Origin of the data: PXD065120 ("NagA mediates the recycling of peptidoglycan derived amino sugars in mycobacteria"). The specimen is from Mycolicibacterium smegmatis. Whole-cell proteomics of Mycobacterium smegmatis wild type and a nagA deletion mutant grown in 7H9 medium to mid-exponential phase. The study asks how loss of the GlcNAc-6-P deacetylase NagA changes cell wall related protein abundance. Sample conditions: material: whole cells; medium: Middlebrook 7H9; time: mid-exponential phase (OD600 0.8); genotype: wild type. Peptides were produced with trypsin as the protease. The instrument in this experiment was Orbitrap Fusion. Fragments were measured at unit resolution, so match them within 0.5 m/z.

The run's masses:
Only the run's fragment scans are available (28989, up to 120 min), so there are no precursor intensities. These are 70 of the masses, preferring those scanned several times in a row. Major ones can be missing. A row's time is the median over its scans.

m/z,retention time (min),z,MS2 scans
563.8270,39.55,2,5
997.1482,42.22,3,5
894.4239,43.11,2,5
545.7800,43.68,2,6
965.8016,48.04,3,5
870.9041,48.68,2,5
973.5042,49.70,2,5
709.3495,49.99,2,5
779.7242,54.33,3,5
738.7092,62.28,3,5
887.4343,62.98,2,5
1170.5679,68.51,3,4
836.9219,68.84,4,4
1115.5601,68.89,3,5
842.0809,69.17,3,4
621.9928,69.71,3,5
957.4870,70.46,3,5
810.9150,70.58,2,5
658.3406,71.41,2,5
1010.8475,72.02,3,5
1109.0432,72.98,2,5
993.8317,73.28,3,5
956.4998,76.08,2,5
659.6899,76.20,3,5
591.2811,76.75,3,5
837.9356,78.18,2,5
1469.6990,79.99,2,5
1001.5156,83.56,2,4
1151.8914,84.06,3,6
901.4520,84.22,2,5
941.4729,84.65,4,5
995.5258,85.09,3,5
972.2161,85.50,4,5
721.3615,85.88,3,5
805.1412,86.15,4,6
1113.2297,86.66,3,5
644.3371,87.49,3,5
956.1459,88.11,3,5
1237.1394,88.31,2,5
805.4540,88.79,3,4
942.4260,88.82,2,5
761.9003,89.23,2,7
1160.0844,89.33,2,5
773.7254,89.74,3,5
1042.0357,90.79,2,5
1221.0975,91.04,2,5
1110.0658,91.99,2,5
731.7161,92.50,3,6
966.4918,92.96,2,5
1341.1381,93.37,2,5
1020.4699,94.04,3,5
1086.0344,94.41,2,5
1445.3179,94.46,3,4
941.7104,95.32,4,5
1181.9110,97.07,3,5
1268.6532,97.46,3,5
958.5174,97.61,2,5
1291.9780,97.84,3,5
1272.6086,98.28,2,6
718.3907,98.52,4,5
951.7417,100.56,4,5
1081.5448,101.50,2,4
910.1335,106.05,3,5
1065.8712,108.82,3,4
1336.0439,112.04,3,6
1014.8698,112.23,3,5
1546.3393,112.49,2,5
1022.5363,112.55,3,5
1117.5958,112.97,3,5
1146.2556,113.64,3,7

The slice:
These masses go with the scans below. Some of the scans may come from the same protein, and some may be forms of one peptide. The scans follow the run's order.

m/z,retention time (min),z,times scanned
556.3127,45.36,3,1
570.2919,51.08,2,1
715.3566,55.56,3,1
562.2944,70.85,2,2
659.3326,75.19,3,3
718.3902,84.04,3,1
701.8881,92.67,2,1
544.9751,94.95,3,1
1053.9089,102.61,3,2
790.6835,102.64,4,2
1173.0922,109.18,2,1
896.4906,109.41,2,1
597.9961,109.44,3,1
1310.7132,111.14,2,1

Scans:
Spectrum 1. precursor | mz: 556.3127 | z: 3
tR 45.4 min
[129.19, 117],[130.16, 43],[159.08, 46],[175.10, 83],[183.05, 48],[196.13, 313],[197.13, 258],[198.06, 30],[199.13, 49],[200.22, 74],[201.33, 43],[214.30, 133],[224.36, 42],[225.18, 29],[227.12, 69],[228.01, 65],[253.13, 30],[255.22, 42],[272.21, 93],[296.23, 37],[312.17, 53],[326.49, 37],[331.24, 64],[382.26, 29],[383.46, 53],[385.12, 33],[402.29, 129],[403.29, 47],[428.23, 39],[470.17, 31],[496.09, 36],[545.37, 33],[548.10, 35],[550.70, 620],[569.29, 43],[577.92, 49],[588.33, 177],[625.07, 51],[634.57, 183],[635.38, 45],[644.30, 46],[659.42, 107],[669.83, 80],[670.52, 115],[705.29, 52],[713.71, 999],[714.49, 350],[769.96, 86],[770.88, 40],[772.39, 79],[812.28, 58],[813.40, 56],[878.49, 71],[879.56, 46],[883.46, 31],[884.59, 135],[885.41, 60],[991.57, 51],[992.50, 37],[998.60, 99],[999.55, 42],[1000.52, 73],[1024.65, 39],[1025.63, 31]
Match: QISALRPELAGEAGVR - confident, 99%
From: Carbamoyl phosphate synthase large chain (carB, A0QWS5)
Fragment ions:
y1	175.10
y3	331.24
y4	402.29
y6	588.33
y7	659.42
y8	772.39
y10	998.60
y11++	577.92
y12++	634.57
y13++	669.83
y14++	713.71
y15++	769.96
y9-H2O	883.46
b3-NH3	312.17
b4-H2O	382.26
b8-NH3	878.49
b9-NH3	991.57
a2	214.30
parent-H2O+++	550.70
y4 isotope	403.29
b8-NH3 isotope	879.56
b9-NH3 isotope	992.50
y10 isotope	999.55

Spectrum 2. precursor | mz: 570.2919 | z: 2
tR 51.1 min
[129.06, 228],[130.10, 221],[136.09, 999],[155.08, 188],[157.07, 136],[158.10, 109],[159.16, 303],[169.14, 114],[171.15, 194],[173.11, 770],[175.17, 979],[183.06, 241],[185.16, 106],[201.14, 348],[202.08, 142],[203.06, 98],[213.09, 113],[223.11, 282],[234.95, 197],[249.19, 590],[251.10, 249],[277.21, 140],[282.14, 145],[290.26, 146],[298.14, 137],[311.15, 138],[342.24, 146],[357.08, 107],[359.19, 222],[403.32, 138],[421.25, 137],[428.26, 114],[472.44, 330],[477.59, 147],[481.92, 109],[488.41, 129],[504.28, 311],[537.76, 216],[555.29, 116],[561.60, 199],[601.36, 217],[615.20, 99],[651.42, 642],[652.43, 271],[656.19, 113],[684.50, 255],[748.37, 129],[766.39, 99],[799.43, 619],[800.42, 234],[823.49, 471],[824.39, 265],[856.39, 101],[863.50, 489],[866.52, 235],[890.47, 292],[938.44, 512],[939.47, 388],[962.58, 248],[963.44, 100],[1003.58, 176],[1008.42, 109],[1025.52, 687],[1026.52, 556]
Match: IYDM(ox)ELALR - confident, 99%
From: Carbamoyl phosphate synthase large chain (carB, A0QWS5)
Fragment ions:
y1	175.17
y3	359.19
y4	472.44
y5	601.36
y6	748.37
y7	863.50
y8	1026.52
b2	277.21
y1-H2O	157.07
y3-NH3	342.24
a2	249.19
parent-H2O++	561.60
imm(Y)	136.09

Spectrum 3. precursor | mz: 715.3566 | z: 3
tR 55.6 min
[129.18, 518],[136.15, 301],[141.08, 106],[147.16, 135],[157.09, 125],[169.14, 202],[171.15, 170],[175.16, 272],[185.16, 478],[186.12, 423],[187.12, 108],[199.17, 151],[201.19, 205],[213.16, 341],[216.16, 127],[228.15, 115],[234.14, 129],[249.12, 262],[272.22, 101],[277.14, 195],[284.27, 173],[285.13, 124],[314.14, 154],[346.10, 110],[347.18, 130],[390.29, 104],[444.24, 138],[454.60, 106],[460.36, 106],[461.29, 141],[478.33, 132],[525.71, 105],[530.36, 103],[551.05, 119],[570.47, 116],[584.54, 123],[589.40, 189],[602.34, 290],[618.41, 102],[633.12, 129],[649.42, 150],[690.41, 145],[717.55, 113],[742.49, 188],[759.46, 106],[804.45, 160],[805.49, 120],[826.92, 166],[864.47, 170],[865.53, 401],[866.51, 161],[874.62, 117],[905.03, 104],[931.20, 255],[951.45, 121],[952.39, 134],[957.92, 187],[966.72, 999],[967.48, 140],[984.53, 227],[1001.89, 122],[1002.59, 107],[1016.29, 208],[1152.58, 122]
Match: IVAMGAERDHSLFDGLQER - confident, 99%
From: PfkB (MSMEI_4529, I7FQH6)
Fragment ions:
y1	175.16
y5	602.34
y7	864.47
y15++	865.53
y16++	931.20
y17++	966.72
y18++	1016.29
b2	213.16
b3	284.27
b11++	584.54
a2	185.16

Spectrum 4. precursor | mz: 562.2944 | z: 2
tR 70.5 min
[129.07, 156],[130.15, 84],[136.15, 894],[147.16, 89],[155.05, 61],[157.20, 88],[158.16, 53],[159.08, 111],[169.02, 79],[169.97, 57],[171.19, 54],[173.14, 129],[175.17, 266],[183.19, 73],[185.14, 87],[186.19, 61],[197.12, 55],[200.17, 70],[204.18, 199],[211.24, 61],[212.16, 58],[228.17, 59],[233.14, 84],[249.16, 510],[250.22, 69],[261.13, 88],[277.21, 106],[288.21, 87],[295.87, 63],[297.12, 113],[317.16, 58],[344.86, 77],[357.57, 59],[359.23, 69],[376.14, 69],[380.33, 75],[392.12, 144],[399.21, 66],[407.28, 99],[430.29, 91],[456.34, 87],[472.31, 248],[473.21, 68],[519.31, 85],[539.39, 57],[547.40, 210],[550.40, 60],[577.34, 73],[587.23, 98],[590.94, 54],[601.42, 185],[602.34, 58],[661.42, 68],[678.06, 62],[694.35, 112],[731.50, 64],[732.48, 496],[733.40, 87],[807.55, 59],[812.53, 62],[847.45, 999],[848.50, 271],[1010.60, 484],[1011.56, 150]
Compared with scan 2, the neutral mass is about 16.00 Da lighter. Shared peaks include scan 2's b2, y1, y3, y4 and y5. Shifted by that mass: scan 2's y6 to 732.48, y7 to 847.45, y8 to 1010.60.
Match: IYDMELALR - confident, 99%
From: Carbamoyl phosphate synthase large chain (carB, A0QWS5)
Fragment ions:
y1	175.17
y2	288.21
y3	359.23
y4	472.31
y5	601.42
y6	732.48
y7	847.45
y8	1010.60
b2	277.21
b3	392.12
y1-H2O	157.20
a2	249.16
imm(Y)	136.15
y4 isotope	473.21
y5 isotope	602.34
y6 isotope	733.40
y7 isotope	848.50
y8 isotope	1011.56

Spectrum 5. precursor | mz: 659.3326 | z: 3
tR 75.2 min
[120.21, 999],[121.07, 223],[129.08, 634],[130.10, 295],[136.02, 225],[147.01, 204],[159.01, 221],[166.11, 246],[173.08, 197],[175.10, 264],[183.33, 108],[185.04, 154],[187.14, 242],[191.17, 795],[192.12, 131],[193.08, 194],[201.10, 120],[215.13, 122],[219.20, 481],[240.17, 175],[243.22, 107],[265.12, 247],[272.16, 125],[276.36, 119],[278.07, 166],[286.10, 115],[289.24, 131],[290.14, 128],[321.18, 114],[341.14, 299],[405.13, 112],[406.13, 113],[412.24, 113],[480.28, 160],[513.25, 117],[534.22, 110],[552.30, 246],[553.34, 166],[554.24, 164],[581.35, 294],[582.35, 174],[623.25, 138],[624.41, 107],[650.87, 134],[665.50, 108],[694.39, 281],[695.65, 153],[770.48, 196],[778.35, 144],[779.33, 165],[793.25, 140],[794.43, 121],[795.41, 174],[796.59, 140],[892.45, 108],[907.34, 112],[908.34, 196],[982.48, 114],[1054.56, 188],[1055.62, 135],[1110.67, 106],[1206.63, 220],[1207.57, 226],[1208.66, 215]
Match: FAFEKFPGADATLTTTMK - confident, 99%
From: Carbamoyl phosphate synthase large chain (carB, A0QWS5)
Fragment ions:
y1	147.01
y2	278.07
y4	480.28
y5	581.35
y6	694.39
y7	795.41
y12	1206.63
b2	219.20
b6	770.48
b10	1110.67
y1-H2O	129.08
b2-H2O	201.10
a2	191.17
imm(F)	120.21

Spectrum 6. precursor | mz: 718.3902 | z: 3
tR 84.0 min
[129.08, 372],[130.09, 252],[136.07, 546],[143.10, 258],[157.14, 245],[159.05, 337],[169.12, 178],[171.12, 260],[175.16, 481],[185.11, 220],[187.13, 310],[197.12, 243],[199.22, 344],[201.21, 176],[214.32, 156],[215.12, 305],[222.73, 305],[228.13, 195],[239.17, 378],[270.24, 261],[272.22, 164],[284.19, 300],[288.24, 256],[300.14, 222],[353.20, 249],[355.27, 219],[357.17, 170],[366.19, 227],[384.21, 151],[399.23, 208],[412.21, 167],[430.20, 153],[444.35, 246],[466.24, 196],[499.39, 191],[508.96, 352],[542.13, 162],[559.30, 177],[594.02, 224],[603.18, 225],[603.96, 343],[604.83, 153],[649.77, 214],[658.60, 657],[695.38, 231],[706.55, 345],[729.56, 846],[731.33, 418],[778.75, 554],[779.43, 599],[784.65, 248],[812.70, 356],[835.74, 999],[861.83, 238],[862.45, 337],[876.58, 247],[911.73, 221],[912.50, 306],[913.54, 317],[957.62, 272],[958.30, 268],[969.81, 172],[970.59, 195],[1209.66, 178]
Match: LTLGVLVAAPSDVADGDDLRR - confident, 99%
From: phosphoserine phosphatase (serB, A0QRA0)
Fragment ions:
y1	175.16
y3	444.35
y3++	222.73
y4	559.30
y6	731.33
y6++	366.19
y9++	508.96
y12++	658.60
y14++	729.56
y15++	778.75
y16++	835.74
y18++	913.54
y19++	969.81
b2	215.12
y1-H2O	157.14
b2-H2O	197.12
b5-H2O	466.24
a2	187.13
a3	300.14

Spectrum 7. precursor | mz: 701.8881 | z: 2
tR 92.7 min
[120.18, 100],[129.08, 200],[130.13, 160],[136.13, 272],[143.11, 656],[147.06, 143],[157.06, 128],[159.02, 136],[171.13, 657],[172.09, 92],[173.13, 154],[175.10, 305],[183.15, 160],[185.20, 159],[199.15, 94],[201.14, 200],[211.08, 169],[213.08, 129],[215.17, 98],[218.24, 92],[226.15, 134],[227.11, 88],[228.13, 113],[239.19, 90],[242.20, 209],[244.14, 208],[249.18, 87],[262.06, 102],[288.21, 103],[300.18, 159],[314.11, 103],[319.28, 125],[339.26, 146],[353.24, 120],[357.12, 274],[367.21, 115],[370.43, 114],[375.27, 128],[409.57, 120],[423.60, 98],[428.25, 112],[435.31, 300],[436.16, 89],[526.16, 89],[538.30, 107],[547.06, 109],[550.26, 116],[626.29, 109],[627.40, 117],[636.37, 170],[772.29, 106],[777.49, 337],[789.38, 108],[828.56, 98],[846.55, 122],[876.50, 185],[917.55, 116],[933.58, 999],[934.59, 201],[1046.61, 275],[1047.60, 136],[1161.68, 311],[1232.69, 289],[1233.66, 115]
Match: AVADLGVNIDFIR - confident, 99%
From: phosphoserine phosphatase (serB, A0QRA0)
Fragment ions:
y1	175.10
y2	288.21
y3	435.31
y4	550.26
y6	777.49
y7	876.50
y8	933.58
y9	1046.61
y10	1161.68
y11	1232.69
b2	171.13
b3	242.20
b4	357.12
b7	626.29
y1-H2O	157.06
b4-H2O	339.26
a2	143.11
imm(F)	120.18
y3 isotope	436.16
y8 isotope	934.59
y9 isotope	1047.60
y11 isotope	1233.66

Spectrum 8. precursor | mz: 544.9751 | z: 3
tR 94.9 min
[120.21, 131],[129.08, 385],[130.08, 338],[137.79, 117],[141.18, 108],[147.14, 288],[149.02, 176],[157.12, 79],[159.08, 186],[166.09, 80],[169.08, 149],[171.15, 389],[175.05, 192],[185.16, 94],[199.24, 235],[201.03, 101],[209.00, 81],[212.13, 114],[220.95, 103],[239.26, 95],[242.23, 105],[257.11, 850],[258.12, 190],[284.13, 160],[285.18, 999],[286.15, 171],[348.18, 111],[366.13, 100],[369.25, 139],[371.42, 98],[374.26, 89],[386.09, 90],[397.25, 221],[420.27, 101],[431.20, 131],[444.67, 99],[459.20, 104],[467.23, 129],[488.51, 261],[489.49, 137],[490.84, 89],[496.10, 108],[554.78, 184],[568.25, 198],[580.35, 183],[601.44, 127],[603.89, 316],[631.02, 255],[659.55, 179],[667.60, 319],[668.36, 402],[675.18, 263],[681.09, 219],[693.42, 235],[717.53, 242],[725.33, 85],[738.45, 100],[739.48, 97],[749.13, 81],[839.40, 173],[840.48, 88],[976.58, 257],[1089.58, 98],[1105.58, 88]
Match: HFPADLLTHLDILK - confident, 99%
From: PfkB (MSMEI_4529, I7FQH6)
Fragment ions:
y1	147.14
y5	601.44
y6	738.45
y7++	420.27
y12++	675.18
b2	285.18
b5	568.25
b11++	631.02
y1-H2O	129.08
y2-H2O	242.23
a2	257.11
imm(F)	120.21

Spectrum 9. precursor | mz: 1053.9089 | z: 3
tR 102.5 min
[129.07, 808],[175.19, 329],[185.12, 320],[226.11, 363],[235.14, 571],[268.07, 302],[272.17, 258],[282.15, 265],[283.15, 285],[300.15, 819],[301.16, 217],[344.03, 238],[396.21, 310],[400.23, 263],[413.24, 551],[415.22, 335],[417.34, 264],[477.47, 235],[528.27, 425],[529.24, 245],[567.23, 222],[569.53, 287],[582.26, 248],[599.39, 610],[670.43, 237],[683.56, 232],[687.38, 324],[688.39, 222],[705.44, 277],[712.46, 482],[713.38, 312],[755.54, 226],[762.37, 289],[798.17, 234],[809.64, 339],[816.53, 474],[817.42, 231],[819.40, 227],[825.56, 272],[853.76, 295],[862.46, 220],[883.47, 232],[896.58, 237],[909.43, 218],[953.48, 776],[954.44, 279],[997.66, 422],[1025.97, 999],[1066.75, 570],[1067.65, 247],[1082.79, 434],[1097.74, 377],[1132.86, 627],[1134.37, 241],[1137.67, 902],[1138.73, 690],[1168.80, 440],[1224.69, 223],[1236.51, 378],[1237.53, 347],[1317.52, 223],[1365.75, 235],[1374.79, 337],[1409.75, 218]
Match: GNKIDALLATLGGQTALNTAVALHENGVLER - confident, 99%
From: Carbamoyl phosphate synthase large chain (carB, A0QWS5)
Fragment ions:
y1	175.19
y3	417.34
y6	687.38
y7	816.53
y8	953.48
y8++	477.47
y9	1066.75
y10	1137.67
y10++	569.53
y11	1236.51
y20++	1025.97
y22++	1132.86
y22+++	755.54
b3	300.15
b4	413.24
b5	528.27
b6	599.39
b7	712.46
b8	825.56
b9	896.58
b10	997.66
y3-NH3	400.23
y6-NH3	670.43
b3-H2O	282.15
b3-NH3	283.15
b6-NH3	582.26
a3	272.17
b17++ or b25-H2O+++	819.40
b13 or y24++	1224.69
y7 isotope	817.42
y8 isotope	954.44
y9 isotope	1067.65
y10 isotope	1138.73

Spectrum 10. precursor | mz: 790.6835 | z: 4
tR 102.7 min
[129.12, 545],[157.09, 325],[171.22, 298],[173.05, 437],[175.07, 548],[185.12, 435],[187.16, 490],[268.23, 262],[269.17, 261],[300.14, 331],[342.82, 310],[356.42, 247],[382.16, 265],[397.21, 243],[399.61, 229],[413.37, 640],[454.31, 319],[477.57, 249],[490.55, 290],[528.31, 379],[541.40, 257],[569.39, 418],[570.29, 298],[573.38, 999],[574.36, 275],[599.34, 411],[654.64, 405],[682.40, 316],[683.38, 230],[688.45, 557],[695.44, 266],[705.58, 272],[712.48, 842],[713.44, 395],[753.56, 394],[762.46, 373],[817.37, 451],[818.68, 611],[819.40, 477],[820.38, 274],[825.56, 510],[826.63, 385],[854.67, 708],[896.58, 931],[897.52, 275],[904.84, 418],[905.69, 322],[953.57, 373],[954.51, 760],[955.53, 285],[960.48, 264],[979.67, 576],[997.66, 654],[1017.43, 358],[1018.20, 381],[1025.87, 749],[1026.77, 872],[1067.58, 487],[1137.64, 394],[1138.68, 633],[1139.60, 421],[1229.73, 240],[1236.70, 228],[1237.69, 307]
Same neutral mass as scan 9, in a different charge state and at about the same time. Shared peaks include scan 9's b9, b10, y1, y8, y8++, y10, y11 and y20++.
Match: GNKIDALLATLGGQTALNTAVALHENGVLER - confident, 99%
From: Carbamoyl phosphate synthase large chain (carB, A0QWS5)
Fragment ions:
y1	175.07
y5	573.38
y8	953.57
y8++	477.57
y10	1137.64
y11	1236.70
y15++	818.68
y17++	904.84
y20++	1025.87
y28+++	954.51
b5	528.31
b6	599.34
b7	712.48
b8	825.56
b9	896.58
b10	997.66
b7-NH3	695.44
b10-H2O	979.67
b3 or b6++	300.14
b4 or b8++	413.37
y5 isotope	574.36
b7 isotope	713.44
b9 isotope	897.52

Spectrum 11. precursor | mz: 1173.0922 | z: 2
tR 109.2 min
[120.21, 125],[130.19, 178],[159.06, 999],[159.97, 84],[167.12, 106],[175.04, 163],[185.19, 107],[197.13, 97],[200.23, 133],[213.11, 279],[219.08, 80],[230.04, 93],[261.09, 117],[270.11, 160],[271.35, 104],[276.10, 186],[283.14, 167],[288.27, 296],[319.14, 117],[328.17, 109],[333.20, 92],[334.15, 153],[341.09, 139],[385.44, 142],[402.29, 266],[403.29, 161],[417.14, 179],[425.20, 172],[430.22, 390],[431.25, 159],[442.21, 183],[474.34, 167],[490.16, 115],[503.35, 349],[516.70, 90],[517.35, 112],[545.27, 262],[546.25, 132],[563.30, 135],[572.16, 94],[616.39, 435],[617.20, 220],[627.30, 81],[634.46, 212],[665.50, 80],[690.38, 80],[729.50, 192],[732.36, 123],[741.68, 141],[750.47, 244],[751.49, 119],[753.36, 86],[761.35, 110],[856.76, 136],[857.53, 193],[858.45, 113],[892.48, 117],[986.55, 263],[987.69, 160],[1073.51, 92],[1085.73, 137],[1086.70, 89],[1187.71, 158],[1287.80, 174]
Match: AGFWTAPDPDTTVEQLLTNLR - confident, 99%
From: Carbamoyl phosphate synthase large chain (carB, A0QWS5)
Fragment ions:
y1	175.04
y2	288.27
y3	402.29
y4	503.35
y5	616.39
y6	729.50
y7	857.53
y8	986.55
y9	1085.73
y11	1287.80
y13++	750.47
y15++	856.76
b3	276.10
b5	563.30
b6	634.46
b5-H2O	545.27
imm(F)	120.21
imm(W)	159.06
y5 isotope	617.20
y7 isotope	858.45
y8 isotope	987.69
y9 isotope	1086.70

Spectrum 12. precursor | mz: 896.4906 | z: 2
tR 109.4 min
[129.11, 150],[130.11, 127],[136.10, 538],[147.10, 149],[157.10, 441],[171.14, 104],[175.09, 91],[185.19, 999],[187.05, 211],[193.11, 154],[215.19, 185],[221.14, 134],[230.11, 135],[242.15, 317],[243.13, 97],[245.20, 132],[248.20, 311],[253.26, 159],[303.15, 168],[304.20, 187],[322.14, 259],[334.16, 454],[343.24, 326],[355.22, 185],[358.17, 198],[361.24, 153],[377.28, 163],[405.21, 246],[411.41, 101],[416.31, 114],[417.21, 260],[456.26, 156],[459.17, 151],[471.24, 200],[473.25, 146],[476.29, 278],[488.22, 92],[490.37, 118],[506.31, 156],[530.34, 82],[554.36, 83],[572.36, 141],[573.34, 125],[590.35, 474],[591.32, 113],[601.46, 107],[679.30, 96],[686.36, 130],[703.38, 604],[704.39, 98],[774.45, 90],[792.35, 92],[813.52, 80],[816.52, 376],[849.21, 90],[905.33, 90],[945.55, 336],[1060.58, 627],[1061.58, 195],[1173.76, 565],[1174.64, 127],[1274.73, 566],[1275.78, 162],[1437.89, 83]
Match: LAIGYTLDEILNDITK - confident, 99%
From: Carbamoyl phosphate synthase large chain (carB, A0QWS5)
Fragment ions:
y1	147.10
y2	248.20
y3	361.24
y4	476.29
y5	590.35
y6	703.38
y7	816.52
y8	945.55
y8++	473.25
y9	1060.58
y10	1173.76
y11	1274.73
y12	1437.89
b2	185.19
b4	355.22
y1-H2O	129.11
y3-H2O	343.24
y5-H2O	572.36
y6-NH3	686.36
b6-H2O	601.46
a2	157.10
a5	490.37
imm(Y)	136.10
y5 isotope	591.32
y6 isotope	704.39
y9 isotope	1061.58
y10 isotope	1174.64
y11 isotope	1275.78

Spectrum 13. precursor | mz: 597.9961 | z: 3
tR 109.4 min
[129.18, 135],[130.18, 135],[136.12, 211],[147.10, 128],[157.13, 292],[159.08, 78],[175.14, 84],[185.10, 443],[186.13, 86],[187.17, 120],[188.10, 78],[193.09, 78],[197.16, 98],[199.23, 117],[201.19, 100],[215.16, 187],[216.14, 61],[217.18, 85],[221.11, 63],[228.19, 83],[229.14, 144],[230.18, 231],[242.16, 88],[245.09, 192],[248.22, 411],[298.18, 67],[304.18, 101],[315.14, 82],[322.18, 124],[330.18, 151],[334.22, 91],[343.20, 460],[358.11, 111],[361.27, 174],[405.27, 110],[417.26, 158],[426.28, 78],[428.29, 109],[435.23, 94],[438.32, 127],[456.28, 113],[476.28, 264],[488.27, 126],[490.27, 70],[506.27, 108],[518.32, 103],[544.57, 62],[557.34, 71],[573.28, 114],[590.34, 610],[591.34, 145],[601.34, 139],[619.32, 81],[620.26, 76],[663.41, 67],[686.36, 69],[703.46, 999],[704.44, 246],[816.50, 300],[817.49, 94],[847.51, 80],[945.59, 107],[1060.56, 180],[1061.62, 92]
Same neutral mass as scan 12, at another charge and at about the same time. Recurring here: scan 12's y2, y3, y4, y5, y6, y7, y8 and y9.
Match: LAIGYTLDEILNDITK - confident, 99%
From: Carbamoyl phosphate synthase large chain (carB, A0QWS5)
Fragment ions:
y1	147.10
y2	248.22
y3	361.27
y4	476.28
y5	590.34
y6	703.46
y7	816.50
y8	945.59
y9	1060.56
b2	185.10
b3	298.18
b5	518.32
b6	619.32
b8	847.51
y2-H2O	230.18
y5-NH3	573.28
y6-NH3	686.36
b6-H2O	601.34
a2	157.13
a5	490.27
imm(Y)	136.12
y5 isotope	591.34
y6 isotope	704.44
y7 isotope	817.49
y9 isotope	1061.62

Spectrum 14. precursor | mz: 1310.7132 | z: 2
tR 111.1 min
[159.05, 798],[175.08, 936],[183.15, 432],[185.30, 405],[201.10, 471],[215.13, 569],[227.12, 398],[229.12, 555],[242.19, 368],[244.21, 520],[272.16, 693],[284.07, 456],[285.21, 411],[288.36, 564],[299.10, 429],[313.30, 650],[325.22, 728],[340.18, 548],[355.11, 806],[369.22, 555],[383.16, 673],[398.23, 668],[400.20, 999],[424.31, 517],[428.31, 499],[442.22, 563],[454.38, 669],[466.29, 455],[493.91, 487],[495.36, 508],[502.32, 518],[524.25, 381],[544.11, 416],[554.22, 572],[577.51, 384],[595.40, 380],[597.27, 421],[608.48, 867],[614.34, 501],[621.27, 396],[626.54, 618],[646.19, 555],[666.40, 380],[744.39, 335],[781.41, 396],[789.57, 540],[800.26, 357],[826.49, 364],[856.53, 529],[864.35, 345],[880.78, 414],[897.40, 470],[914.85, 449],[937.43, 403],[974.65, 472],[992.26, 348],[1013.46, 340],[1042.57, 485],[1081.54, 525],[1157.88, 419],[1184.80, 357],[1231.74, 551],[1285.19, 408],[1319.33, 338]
Match: VATLAGLPASVLDEVAEQLELTPGAR - fairly confident, 90%
From: phosphoserine phosphatase (serB, A0QRA0)
Fragment ions:
y1	175.08
y4	400.20
y6	614.34
y8	856.53
b3	272.16
a3	244.21

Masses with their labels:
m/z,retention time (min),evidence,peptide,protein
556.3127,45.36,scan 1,QISALRPELAGEAGVR,carB
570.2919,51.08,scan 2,IYDM(ox)ELALR,carB
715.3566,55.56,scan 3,IVAMGAERDHSLFDGLQER,PfkB (I7FQH6)
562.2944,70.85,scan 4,IYDMELALR,carB
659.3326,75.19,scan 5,FAFEKFPGADATLTTTMK,carB
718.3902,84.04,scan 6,LTLGVLVAAPSDVADGDDLRR,serB
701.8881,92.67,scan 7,AVADLGVNIDFIR,serB
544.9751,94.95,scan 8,HFPADLLTHLDILK,PfkB (I7FQH6)
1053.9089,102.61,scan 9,GNKIDALLATLGGQTALNTAVALHENGVLER,carB
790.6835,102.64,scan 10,GNKIDALLATLGGQTALNTAVALHENGVLER,carB
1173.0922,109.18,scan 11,AGFWTAPDPDTTVEQLLTNLR,carB
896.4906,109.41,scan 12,LAIGYTLDEILNDITK,carB
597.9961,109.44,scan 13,LAIGYTLDEILNDITK,carB
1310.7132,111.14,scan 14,VATLAGLPASVLDEVAEQLELTPGAR,serB

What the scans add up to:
- Scans 1, 2, 4, 5, 9, 10, 11, 12 and 13: 6 peptides of Carbamoyl phosphate synthase large chain (carB, A0QWS5). These scans cover residues 85-115, 331-346, 366-383, 411-431, 438-446 and 501-516 of its 1115 residues.
- Scans 3 and 8: 2 peptides of PfkB (MSMEI_4529, I7FQH6). These scans cover residues 89-107 and 205-218 of its 324 residues.
- Scans 6, 7 and 14: 3 peptides of phosphoserine phosphatase (serB, A0QRA0). These scans cover residues 49-69, 119-131 and 235-260 of its 413 residues.